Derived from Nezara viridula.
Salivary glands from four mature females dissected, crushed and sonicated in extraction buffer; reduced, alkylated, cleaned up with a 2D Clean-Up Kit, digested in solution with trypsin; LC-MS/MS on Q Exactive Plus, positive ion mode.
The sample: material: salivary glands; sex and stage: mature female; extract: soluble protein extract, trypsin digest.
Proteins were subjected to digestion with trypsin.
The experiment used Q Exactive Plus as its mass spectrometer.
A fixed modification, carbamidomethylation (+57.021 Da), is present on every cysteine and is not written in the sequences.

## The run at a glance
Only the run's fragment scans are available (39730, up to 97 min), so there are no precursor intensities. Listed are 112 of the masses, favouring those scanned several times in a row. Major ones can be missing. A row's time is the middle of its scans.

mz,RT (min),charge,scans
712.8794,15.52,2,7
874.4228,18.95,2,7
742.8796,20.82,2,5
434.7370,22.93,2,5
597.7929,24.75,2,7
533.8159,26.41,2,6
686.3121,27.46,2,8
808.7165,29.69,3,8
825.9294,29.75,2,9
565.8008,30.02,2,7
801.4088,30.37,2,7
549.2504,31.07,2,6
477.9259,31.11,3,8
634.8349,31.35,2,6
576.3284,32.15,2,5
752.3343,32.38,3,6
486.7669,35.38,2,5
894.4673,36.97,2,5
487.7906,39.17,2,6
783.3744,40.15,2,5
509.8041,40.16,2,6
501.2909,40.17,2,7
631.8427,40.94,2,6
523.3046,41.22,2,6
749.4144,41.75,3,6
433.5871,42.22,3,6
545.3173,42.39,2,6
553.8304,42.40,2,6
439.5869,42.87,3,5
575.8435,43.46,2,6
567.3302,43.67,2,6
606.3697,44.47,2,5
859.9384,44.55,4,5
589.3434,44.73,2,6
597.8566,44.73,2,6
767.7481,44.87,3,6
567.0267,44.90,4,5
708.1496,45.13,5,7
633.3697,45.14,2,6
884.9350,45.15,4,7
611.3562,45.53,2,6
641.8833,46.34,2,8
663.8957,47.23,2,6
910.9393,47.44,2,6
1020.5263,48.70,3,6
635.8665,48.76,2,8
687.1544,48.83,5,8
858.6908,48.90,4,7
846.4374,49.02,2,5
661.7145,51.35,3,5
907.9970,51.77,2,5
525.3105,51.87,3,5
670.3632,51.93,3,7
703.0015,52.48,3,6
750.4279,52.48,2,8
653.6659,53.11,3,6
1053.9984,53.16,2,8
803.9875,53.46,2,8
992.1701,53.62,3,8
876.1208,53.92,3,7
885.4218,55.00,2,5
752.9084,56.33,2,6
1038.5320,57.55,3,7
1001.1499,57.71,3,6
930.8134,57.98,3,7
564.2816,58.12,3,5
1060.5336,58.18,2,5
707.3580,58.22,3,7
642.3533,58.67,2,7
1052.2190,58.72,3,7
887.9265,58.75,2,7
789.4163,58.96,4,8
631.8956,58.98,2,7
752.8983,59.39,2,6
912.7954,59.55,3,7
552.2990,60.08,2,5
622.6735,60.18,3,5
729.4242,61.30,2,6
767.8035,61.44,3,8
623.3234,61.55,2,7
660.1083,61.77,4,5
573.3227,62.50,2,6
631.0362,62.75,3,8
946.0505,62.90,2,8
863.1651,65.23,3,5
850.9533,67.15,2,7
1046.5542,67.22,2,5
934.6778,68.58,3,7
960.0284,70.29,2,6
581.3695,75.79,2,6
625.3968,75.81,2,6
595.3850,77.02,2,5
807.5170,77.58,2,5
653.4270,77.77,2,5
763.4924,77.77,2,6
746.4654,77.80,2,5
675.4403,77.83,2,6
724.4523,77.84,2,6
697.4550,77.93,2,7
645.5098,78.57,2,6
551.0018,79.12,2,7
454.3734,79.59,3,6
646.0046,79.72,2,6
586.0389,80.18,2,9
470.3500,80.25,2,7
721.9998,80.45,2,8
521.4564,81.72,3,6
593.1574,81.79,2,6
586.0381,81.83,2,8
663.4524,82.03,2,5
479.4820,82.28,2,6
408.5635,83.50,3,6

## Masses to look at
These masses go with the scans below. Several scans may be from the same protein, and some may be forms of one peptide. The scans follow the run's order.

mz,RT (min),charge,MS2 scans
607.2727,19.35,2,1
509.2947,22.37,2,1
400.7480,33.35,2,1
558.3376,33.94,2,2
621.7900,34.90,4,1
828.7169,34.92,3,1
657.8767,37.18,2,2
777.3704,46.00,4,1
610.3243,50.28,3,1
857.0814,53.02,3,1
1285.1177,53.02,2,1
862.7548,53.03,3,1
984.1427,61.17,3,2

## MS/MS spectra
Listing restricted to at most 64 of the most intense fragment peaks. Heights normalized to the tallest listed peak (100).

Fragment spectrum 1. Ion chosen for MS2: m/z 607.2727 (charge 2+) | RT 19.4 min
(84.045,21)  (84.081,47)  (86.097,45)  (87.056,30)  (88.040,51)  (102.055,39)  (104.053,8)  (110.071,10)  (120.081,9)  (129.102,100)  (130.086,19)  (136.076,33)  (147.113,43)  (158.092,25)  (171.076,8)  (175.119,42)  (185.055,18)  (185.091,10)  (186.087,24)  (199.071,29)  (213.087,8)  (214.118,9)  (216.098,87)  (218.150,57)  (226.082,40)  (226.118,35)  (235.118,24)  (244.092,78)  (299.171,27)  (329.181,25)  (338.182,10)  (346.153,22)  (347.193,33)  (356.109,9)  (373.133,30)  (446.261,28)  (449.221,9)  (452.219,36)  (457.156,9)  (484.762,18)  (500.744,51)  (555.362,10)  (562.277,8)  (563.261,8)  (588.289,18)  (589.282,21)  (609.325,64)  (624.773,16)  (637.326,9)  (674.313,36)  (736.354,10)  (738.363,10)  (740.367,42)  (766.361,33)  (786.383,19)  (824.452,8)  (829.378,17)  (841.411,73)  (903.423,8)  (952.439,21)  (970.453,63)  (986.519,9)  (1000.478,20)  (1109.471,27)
Peptide matches: {"NEETMYVEAK": "very strong, 99%"}
Matched peaks: imm. E-H2O = 84.045, imm. K-NH3 = 84.081, a1 = 87.056, imm. E = 102.055, imm. M = 104.053, y1-H2O = 129.102, y1-NH3 = 130.086, imm. Y = 136.076, y1 = 147.113, a2 = 216.098, y2 = 218.150, b2-H2O = 226.082, b2 = 244.092, y3-H2O = 329.181, y3 = 347.193, b3-NH3 = 356.109, b3 = 373.133, y4 = 446.261, b4-NH3 = 457.156, y5 = 609.325, y6 = 740.367, y7 = 841.411, y8-H2O = 952.439, y8 = 970.453

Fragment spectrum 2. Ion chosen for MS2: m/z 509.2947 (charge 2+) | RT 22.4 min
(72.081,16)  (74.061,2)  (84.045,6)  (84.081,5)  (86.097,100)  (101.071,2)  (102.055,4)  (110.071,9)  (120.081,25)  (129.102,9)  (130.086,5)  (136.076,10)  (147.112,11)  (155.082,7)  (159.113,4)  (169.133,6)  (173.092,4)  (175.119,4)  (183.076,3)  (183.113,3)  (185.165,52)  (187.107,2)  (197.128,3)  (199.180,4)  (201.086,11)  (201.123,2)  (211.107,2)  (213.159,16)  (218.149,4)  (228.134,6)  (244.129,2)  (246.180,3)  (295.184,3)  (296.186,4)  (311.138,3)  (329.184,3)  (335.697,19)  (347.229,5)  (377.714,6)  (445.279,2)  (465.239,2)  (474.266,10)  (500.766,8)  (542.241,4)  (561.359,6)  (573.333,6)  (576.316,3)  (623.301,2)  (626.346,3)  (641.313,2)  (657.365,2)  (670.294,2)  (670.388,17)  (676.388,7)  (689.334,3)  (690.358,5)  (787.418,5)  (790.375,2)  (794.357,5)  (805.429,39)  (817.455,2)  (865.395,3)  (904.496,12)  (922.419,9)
Peptide matches: {"IVEDTLTVK": "very strong, 99%"}
Matched peaks: imm. V = 72.081, imm. T = 74.061, imm. E-H2O = 84.045, imm. K-NH3 = 84.081, imm. L/I = 86.097, imm. E = 102.055, y1-H2O = 129.102, y1-NH3 = 130.086, y1 = 147.112, internal TV-H2O = 183.113, a2 = 185.165, internal TV = 201.123, b2 = 213.159, y2 = 246.180, y3 = 347.229, y5 = 561.359, y6 = 676.388, y7-H2O = 787.418, y7 = 805.429, y8 = 904.496

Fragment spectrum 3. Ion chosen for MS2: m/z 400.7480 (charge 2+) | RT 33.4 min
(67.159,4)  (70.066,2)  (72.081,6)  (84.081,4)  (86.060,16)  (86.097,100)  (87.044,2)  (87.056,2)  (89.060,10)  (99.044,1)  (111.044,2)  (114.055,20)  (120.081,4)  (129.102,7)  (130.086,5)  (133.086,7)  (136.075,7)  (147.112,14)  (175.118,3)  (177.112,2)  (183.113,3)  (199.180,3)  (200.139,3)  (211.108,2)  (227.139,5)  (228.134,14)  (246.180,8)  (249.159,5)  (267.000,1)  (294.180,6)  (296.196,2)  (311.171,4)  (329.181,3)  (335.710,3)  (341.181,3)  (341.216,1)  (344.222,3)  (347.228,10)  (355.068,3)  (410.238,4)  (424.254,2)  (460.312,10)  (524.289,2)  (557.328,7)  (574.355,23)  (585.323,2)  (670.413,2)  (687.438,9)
Peptide matches: {"(ac)-ALNLTVK": "very strong, 99%"}
Matched peaks: imm. V = 72.081, imm. K-NH3 = 84.081, a1 = 86.060, imm. L/I = 86.097, imm. N = 87.056, b1 = 114.055, y1-H2O = 129.102, y1-NH3 = 130.086, y1 = 147.112, internal LN-CO = 200.139, b2 = 227.139, internal LN = 228.134, y2 = 246.180, internal NLT-H2O = 311.171, internal NLT = 329.181, y6-NH3^2 = 335.710, b3 = 341.181, internal LNL = 341.216, y6^2 = 344.222, y3 = 347.228, y4 = 460.312, y5-NH3 = 557.328, y5 = 574.355, y6-NH3 = 670.413, y6 = 687.438

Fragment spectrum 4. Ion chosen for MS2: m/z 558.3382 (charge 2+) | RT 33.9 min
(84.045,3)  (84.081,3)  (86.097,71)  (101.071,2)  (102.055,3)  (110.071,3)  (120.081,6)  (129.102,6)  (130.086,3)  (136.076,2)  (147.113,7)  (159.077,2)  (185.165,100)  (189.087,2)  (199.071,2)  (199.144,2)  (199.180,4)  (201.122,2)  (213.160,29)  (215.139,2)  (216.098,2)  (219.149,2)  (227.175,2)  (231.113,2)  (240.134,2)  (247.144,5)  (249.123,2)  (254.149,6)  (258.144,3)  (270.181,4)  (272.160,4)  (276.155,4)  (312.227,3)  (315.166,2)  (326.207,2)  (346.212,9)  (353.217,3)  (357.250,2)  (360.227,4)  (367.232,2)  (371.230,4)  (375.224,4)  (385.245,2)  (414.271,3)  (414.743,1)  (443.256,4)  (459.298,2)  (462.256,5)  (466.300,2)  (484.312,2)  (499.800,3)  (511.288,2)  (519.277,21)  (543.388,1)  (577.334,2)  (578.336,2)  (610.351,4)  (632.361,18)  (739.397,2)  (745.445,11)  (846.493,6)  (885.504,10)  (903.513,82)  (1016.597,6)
Peptide matches: {"VIGTLLGSVEK": "very strong, 99%"}
Matched peaks: imm. E-H2O = 84.045, imm. K-NH3 = 84.081, imm. L/I = 86.097, imm. E = 102.055, y1-H2O = 129.102, y1-NH3 = 130.086, y1 = 147.113, internal GT = 159.077, a2 = 185.165, internal LL-CO = 199.180, b2 = 213.160, internal TL = 215.139, internal LL = 227.175, internal IGT-H2O = 254.149, y2-H2O = 258.144, b3 = 270.181, internal IGT = 272.160, y2 = 276.155, b4-H2O = 353.217, b4 = 371.230, y3 = 375.224, internal IGTL = 385.245, y8-H2O^2 = 414.743, y9-H2O^2 = 443.256, y4 = 462.256, b5-H2O = 466.300, b5 = 484.312, y10-H2O^2 = 499.800, y5 = 519.277, y6 = 632.361, y7 = 745.445, y8 = 846.493, y9-H2O = 885.504, y9 = 903.513, y10 = 1016.597

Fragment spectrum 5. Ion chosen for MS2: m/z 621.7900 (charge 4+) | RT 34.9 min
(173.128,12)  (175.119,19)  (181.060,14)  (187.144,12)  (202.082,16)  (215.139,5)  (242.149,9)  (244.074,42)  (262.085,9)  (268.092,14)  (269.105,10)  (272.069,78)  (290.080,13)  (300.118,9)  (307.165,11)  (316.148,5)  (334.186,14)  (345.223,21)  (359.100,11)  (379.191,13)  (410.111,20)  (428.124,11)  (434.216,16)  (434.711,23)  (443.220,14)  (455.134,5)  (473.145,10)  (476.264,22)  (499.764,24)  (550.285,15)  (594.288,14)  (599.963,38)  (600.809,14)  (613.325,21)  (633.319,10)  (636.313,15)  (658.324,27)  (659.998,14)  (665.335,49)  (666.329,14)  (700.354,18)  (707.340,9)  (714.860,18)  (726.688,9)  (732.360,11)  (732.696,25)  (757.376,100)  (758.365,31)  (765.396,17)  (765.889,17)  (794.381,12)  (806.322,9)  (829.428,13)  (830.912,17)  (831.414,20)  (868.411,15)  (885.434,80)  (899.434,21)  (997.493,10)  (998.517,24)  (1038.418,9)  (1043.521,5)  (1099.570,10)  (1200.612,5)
Peptide matches: {"ECSNPVHMTLDTTLQGSHMGIR": "very strong, 99%"}
Matched peaks: y1 = 175.119, internal TL-CO = 187.144, internal SN = 202.082, internal TL = 215.139, internal LQ = 242.149, a2 = 262.085, internal HM = 269.105, b2-H2O = 272.069, b2 = 290.080, y5^2 = 307.165, internal PVH = 334.186, y3 = 345.223, b3-H2O = 359.100, y7^2 = 379.191, y8-H2O^2 = 434.216, y8-NH3^2 = 434.711, y8^2 = 443.220, b4-H2O = 473.145, y4 = 476.264, y9^2 = 499.764, y10^2 = 550.285, y16^3 = 599.963, y11^2 = 600.809, y5 = 613.325, y12^2 = 658.324, y18^3 = 665.335, y6 = 700.354, y13^2 = 714.860, y20^3 = 732.360, y20^3 13C = 732.696, y7 = 757.376, y14^2 = 765.396, b7-H2O = 806.322, y15^2 = 830.912, y15^2 13C = 831.414, y8-NH3 = 868.411, y8 = 885.434, y16^2 = 899.434, y18^2 = 997.493, y9 = 998.517, b9-H2O = 1038.418, y10 = 1099.570, y11 = 1200.612

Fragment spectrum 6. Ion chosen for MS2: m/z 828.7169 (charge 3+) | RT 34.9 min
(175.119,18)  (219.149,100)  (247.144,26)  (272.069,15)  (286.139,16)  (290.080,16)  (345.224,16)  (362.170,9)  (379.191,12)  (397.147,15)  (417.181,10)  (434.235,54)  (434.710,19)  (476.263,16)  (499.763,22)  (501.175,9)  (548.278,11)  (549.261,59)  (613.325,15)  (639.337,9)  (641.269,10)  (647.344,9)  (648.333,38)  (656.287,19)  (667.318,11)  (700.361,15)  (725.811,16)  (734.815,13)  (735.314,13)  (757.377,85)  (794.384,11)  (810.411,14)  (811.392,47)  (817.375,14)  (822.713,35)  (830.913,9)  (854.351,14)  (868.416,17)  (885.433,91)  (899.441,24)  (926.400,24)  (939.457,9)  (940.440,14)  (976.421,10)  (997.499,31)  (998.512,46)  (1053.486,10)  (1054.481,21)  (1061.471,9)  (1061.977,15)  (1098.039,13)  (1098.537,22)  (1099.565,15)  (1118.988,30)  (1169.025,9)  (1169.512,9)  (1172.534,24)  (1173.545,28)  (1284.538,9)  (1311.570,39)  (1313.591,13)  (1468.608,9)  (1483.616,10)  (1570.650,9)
Same neutral mass as scan 5, at another charge and at about the same time. Recurring here: that scan's y7^2, y8, y9, y9^2, y10, y15^2, y16^2 and y18^2.
Peptide matches: {"ECSNPVHMTLDTTLQGSHMGIR": "very strong, 99%"}
Matched peaks: y1 = 175.119, b2-H2O = 272.069, b2 = 290.080, y3 = 345.224, y7^2 = 379.191, y8-NH3^2 = 434.710, y4 = 476.263, y9^2 = 499.763, y5 = 613.325, y6 = 700.361, b13-H2O^2 = 734.815, b13-NH3^2 = 735.314, y7 = 757.377, parent-H2O^3 = 822.713, y15^2 = 830.913, y8-NH3 = 868.416, y8 = 885.433, y16^2 = 899.441, y18^2 = 997.499, y9 = 998.512, b19-H2O^2 = 1061.471, b19-H2O^2 13C = 1061.977, y20^2 = 1098.039, y20^2 13C = 1098.537, y10 = 1099.565, b10 = 1169.512, b11 = 1284.538, b13-H2O = 1468.608
Likely interfering peptide: FVDGLMIHSGDPCNEYVNSATR, charge 3, m/z 828.04; its peaks: b2 = 247.144, b3 = 362.170, y4 = 434.235, y5 = 548.278, y6 = 647.344, y7 = 810.411, y8 = 939.457, b11 = 1172.534

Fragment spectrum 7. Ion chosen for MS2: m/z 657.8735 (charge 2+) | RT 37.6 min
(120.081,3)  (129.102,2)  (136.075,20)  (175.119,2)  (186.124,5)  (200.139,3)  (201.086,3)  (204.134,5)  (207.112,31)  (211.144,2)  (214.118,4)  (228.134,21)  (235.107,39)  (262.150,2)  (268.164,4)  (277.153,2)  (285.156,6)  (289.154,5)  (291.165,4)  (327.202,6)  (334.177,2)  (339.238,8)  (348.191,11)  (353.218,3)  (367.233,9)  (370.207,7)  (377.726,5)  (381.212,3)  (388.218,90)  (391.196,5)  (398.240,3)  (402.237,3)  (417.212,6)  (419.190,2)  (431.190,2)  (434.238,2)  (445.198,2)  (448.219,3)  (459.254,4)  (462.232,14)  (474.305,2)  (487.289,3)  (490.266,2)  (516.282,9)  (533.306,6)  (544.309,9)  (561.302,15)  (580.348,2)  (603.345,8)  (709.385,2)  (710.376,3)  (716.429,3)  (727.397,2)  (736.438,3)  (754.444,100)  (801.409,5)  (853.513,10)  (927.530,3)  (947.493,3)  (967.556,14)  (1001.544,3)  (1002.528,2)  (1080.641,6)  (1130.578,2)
Peptide matches: {"AYLNVPLGVPSGK": "very strong, 99%"}
Matched peaks: y1-H2O = 129.102, imm. Y = 136.075, y2-H2O = 186.124, internal LN-CO = 200.139, y2 = 204.134, a2 = 207.112, internal PL = 211.144, internal NV = 214.118, internal LN = 228.134, b2 = 235.107, internal PLG = 268.164, internal YL = 277.153, y3 = 291.165, internal LNV = 327.202, b3 = 348.191, internal VPLG = 367.233, y4-H2O = 370.207, y8^2 = 377.726, y4 = 388.218, internal YLN = 391.196, a4 = 434.238, b4 = 462.232, y5 = 487.289, internal YLNV = 490.266, a5 = 533.306, y6 = 544.309, b5 = 561.302, y8-H2O = 736.438, y8 = 754.444, y9 = 853.513, b9 = 927.530, y10 = 967.556, y11 = 1080.641
Likely interfering peptide: QKDELIIEGNNIELVSR, charge 3, m/z 657.35; its peaks: y1 = 175.119, y2 = 262.150, y4 = 474.305, y5 = 603.345, y6 = 716.429, b6 = 727.397, y10 = 1130.578

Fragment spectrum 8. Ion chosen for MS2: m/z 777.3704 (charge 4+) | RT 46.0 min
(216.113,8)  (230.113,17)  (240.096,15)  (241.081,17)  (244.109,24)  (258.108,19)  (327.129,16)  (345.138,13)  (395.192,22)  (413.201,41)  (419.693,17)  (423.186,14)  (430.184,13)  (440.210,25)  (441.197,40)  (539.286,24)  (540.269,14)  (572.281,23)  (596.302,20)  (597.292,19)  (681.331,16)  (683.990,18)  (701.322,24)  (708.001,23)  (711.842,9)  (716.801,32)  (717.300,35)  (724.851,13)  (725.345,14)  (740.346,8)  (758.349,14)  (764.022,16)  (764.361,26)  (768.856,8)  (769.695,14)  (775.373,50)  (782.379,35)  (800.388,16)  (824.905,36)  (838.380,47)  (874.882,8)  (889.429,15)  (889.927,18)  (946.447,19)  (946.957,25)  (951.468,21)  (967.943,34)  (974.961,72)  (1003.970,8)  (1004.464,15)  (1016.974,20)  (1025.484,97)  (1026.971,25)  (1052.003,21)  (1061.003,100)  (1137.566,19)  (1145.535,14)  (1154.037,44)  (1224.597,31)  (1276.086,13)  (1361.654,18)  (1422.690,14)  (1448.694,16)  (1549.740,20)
Peptide matches: {"QESIVGWWATGNEVTSHSSVIHEYYAR": "very strong, 99%"}
Matched peaks: internal GW-CO = 216.113, a2 = 230.113, b2-H2O = 240.096, b2-NH3 = 241.081, internal GW = 244.109, b2 = 258.108, b3-H2O = 327.129, b3 = 345.138, y6^2 = 419.693, internal GWW = 430.184, b4-H2O = 440.210, b4-NH3 = 441.197, b5-H2O = 539.286, b5-NH3 = 540.269, y4 = 572.281, b6-H2O = 596.302, b6-NH3 = 597.292, y11^2 = 681.331, y18^3 = 683.990, y5 = 701.322, y12^2 = 724.851, y20^3 = 769.695, y13^2 = 775.373, b7-H2O = 782.379, b7 = 800.388, y14^2 = 824.905, y6 = 838.380, y15^2 = 889.429, y15^2 13C = 889.927, y16^2 = 946.447, y16^2 13C = 946.957, y7 = 951.468, y17^2 = 974.961, y18-NH3^2 = 1016.974, y18^2 = 1025.484, y19-H2O^2 = 1052.003, y19^2 = 1061.003, y9 = 1137.566, y20-NH3^2 = 1145.535, y20^2 = 1154.037, y10 = 1224.597, y11 = 1361.654, y12 = 1448.694, y13 = 1549.740

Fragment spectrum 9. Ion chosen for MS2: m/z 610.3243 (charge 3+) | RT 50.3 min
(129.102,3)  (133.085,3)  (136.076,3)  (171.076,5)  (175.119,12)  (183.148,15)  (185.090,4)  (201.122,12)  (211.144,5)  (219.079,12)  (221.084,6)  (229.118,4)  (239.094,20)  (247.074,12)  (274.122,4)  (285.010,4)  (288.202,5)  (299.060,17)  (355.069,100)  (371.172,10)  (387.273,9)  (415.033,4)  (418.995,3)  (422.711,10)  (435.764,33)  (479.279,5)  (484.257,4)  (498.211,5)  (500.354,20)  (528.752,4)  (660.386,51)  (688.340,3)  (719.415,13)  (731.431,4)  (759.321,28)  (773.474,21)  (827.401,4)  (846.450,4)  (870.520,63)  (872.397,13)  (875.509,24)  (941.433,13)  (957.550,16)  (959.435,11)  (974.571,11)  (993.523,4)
Peptide matches: {"MTHQFGGISPLCLVLR": "very strong, 99%"}
Matched peaks: y1 = 175.119, internal PL-CO = 183.148, internal SP = 185.090, internal IS = 201.122, internal PL = 211.144, internal LC = 274.122, y2 = 288.202, internal PLC = 371.172, y3 = 387.273, y7^2 = 435.764, y8^2 = 479.279, internal PLCL = 484.257, b4 = 498.211, y4 = 500.354, b10^2 = 528.752, y5 = 660.386, b7 = 759.321, y6 = 773.474, y7 = 870.520, b8 = 872.397, b9-H2O = 941.433, y8 = 957.550, b9 = 959.435

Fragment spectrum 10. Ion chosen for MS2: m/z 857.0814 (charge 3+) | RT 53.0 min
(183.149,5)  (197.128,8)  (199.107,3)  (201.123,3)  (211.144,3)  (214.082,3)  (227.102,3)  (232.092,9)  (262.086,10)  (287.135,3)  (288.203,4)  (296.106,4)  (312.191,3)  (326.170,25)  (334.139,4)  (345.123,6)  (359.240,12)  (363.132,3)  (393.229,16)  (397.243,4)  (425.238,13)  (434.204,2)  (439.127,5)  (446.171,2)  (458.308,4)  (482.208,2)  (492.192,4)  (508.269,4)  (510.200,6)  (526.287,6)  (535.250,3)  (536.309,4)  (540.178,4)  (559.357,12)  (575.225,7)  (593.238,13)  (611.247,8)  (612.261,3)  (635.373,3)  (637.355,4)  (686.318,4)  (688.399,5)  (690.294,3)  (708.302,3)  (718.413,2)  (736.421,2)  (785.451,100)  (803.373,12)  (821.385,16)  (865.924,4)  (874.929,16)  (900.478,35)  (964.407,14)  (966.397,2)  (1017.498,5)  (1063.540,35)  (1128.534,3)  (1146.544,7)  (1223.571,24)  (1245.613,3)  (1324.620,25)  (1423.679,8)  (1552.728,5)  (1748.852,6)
Peptide matches: {"SGSMFTPIPVEVTCYDPETVALR": "very strong, 99%"}
Matched peaks: internal PI-CO = 183.149, internal PV = 197.128, internal TP = 199.107, internal VT = 201.123, internal PI = 211.144, b3-H2O = 214.082, internal PE = 227.102, b3 = 232.092, internal TC = 262.086, y2 = 288.203, internal TPI = 312.191, internal PVE = 326.170, b4-H2O = 345.123, y3 = 359.240, b4 = 363.132, y7^2 = 393.229, internal PVEV = 425.238, internal CYD = 439.127, y4 = 458.308, a5 = 482.208, b5-H2O = 492.192, b5 = 510.200, internal PVEVT = 526.287, internal PIPVE = 536.309, internal TCYD = 540.178, y5 = 559.357, b6-H2O = 593.238, b6 = 611.247, internal PIPVEV = 635.373, internal PVEVTC = 686.318, y6 = 688.399, b7-H2O = 690.294, b7 = 708.302, y7 = 785.451, b8-H2O = 803.373, b8 = 821.385, y15-H2O^2 = 865.924, y15^2 = 874.929, y8 = 900.478, b10 = 1017.498, y9 = 1063.540, b11-H2O = 1128.534, b11 = 1146.544, y10 = 1223.571, b12 = 1245.613, y11 = 1324.620, y12 = 1423.679, y13 = 1552.728, y15 = 1748.852

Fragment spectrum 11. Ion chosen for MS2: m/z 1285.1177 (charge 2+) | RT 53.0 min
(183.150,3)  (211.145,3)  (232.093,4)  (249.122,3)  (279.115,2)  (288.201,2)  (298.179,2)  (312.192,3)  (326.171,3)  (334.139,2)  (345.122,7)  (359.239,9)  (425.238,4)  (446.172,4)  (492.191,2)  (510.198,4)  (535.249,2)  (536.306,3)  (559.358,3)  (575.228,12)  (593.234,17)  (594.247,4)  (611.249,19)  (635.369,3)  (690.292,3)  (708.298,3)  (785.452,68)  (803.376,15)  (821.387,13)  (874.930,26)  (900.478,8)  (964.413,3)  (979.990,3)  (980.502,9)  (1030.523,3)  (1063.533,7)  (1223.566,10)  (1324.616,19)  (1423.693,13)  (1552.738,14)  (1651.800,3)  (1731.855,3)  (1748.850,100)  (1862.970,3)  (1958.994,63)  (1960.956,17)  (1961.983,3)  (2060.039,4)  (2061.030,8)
The same neutral mass as scan 10, at another charge and at about the same time. Shared peaks include that scan's y8, y9, y10, y11, y12, y13, y15 and y15^2.
Peptide matches: {"SGSMFTPIPVEVTCYDPETVALR": "very strong, 99%"}
Matched peaks: internal PI-CO = 183.150, internal PI = 211.145, b3 = 232.093, internal FT = 249.122, internal MF = 279.115, y2 = 288.201, internal TPI = 312.192, internal PVE = 326.171, b4-H2O = 345.122, y3 = 359.239, internal PVEV = 425.238, b5-H2O = 492.191, b5 = 510.198, internal PIPVE = 536.306, y5 = 559.358, b6-H2O = 593.234, b6 = 611.249, b7-H2O = 690.292, b7 = 708.298, y7 = 785.452, b8-H2O = 803.376, b8 = 821.387, y15^2 = 874.930, y8 = 900.478, y17^2 = 979.990, y18^2 = 1030.523, y9 = 1063.533, y10 = 1223.566, y11 = 1324.616, y12 = 1423.693, y13 = 1552.738, y14 = 1651.800, y15 = 1748.850, y17 = 1958.994, y18 = 2060.039, y18 13C = 2061.030

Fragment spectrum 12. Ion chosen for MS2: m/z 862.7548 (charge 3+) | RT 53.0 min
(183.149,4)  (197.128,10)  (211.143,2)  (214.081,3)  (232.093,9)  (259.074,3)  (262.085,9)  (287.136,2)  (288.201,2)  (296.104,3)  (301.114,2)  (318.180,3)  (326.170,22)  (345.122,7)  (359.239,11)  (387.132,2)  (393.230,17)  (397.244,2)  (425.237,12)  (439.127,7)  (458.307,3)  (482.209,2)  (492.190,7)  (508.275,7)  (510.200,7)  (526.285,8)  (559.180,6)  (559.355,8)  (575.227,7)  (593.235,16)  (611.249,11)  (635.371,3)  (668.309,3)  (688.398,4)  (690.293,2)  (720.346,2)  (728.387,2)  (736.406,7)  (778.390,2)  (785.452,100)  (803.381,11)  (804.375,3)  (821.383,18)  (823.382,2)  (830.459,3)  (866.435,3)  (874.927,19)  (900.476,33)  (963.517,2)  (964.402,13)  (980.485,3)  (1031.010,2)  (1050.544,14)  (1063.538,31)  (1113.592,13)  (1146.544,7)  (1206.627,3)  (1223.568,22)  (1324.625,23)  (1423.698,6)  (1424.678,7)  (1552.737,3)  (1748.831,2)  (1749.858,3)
Peptide matches: {"SGSMFTPIP(ox)VEVTCYDPETVALR selected as M+1": "strong, 85%", "SGSMFTP(ox)IPVEVTCYDPETVALR selected as M+1": "very weak, 5%"}
Matched peaks (top candidate): internal PI-CO = 183.149, internal PI = 211.143, b3-H2O = 214.081, b3 = 232.093, internal TC = 262.085, y2 = 288.201, b4-H2O = 345.122, y3 = 359.239, y7^2 = 393.230, internal TPIP(ox) = 425.237, internal CYD = 439.127, y4 = 458.307, a5 = 482.209, b5-H2O = 492.190, b5 = 510.200, y5 = 559.355, b6-H2O = 593.235, b6 = 611.249, y6 = 688.398, b7-H2O = 690.293, y7 = 785.452, b8-H2O = 803.381, b8 = 821.383, y8 = 900.476, y9 = 1063.538, y10 = 1223.568, y11 = 1324.625, y12 = 1423.698, y13 = 1552.737

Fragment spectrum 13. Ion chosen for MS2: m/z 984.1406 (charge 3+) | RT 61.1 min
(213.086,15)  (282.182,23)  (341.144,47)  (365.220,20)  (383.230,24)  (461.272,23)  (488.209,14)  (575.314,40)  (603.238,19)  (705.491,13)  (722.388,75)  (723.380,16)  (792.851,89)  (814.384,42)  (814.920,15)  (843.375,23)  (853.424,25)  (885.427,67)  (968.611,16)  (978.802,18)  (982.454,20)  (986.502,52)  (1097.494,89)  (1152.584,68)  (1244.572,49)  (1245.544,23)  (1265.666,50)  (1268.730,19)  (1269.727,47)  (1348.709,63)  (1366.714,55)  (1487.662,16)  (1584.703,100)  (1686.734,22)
Peptide matches: {"ALFDMVHAVPAITPDQFDEMFNSNIK": "very strong, 99%"}
Matched peaks: internal PD = 213.086, internal PAI = 282.182, internal PDQ = 341.144, internal PAIT = 383.230, y4 = 461.272, internal PDQF = 488.209, y5 = 575.314, internal PDQFD = 603.238, y6 = 722.388, b14-H2O^2 = 723.380, y13^2 = 792.851, b7 = 814.384, y14^2 = 843.375, y7 = 853.424, b8 = 885.427, y8 = 982.454, y9 = 1097.494, b11 = 1152.584, y10 = 1244.572, b12 = 1265.666, b13-H2O = 1348.709, b13 = 1366.714, y12 = 1487.662, y13 = 1584.703

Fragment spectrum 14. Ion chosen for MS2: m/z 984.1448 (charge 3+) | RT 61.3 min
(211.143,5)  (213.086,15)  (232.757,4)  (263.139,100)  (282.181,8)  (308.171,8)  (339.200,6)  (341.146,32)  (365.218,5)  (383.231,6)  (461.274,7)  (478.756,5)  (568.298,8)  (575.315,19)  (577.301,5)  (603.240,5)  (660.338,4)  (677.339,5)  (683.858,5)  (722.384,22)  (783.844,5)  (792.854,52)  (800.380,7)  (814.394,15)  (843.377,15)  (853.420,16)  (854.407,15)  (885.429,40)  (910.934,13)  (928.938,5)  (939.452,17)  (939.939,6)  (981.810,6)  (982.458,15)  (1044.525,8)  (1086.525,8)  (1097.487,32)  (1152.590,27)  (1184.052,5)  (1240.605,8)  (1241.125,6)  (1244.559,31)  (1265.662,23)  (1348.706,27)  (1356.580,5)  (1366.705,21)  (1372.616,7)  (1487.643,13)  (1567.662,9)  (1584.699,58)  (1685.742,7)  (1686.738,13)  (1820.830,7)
Same precursor as scan 13 and at about the same time. Recurring here: scan 13's y7, y8, y9, y10, y12, y13, y13^2 and y14^2.
Peptide matches: {"ALFDMVHAVPAITPDQFDEMFNSNIK": "very strong, 99%"}
Matched peaks: internal PD = 213.086, internal PAI = 282.181, internal VHA = 308.171, internal AVPA = 339.200, internal PDQ = 341.146, internal PAIT = 383.231, y4 = 461.274, y5 = 575.315, internal PDQFD = 603.240, b6 = 677.339, b13^2 = 683.858, y6 = 722.384, y13-H2O^2 = 783.844, y13^2 = 792.854, b7 = 814.394, y14^2 = 843.377, y7 = 853.420, b8 = 885.429, y8 = 982.458, y9 = 1097.487, b11 = 1152.590, y10 = 1244.559, b12 = 1265.662, b13-H2O = 1348.706, b13 = 1366.705, y11 = 1372.616, y12 = 1487.643, y13-NH3 = 1567.662, y13 = 1584.699, y14 = 1685.742, y14 13C = 1686.738

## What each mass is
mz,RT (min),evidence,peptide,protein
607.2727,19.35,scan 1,NEETMYVEAK,Arp2/3 complex 34 kDa subunit (A0A9P0HSA6)
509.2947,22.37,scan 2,IVEDTLTVK,Arp2/3 complex 34 kDa subunit (A0A9P0HSA6)
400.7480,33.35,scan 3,(ac)-ALNLTVK,Eukaryotic translation initiation factor 3 subunit F (A0A9P0E1V7)
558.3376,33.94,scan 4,VIGTLLGSVEK,Eukaryotic translation initiation factor 3 subunit F (A0A9P0E1V7)
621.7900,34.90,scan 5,ECSNPVHMTLDTTLQGSHMGIR,Eukaryotic translation initiation factor 3 subunit F (A0A9P0E1V7)
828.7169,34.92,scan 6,ECSNPVHMTLDTTLQGSHMGIR,Eukaryotic translation initiation factor 3 subunit F (A0A9P0E1V7)
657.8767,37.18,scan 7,AYLNVPLGVPSGK,Eukaryotic translation initiation factor 3 subunit F (A0A9P0E1V7)
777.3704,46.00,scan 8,QESIVGWWATGNEVTSHSSVIHEYYAR,Eukaryotic translation initiation factor 3 subunit F (A0A9P0E1V7)
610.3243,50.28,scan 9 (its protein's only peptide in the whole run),MTHQFGGISPLCLVLR,60S ribosomal export protein NMD3 (A0A9P0HRA0) (rests on one peptide)
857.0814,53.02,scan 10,SGSMFTPIPVEVTCYDPETVALR,Eukaryotic translation initiation factor 3 subunit F (A0A9P0E1V7)
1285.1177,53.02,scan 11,SGSMFTPIPVEVTCYDPETVALR,Eukaryotic translation initiation factor 3 subunit F (A0A9P0E1V7)
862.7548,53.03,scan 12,SGSMFTPIP(ox)VEVTCYDPETVALR selected as M+1 (site uncertain),Eukaryotic translation initiation factor 3 subunit F (A0A9P0E1V7)
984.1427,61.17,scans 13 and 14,ALFDMVHAVPAITPDQFDEMFNSNIK,Eukaryotic translation initiation factor 3 subunit F (A0A9P0E1V7)

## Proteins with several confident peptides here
- Scans 1 and 2: 2 peptides of Arp2/3 complex 34 kDa subunit (NEZAVI_LOCUS15758, A0A9P0HSA6). These scans cover residues 10-18 and 150-159 of its 306 residues.
- Scans 3, 4, 5, 6, 7, 8, 10, 11, 12, 13 and 14: 7 peptides of Eukaryotic translation initiation factor 3 subunit F (NEZAVI_LOCUS1421, A0A9P0E1V7). These scans cover residues 2-8, 31-41, 81-165 and 221-246 of its 276 residues.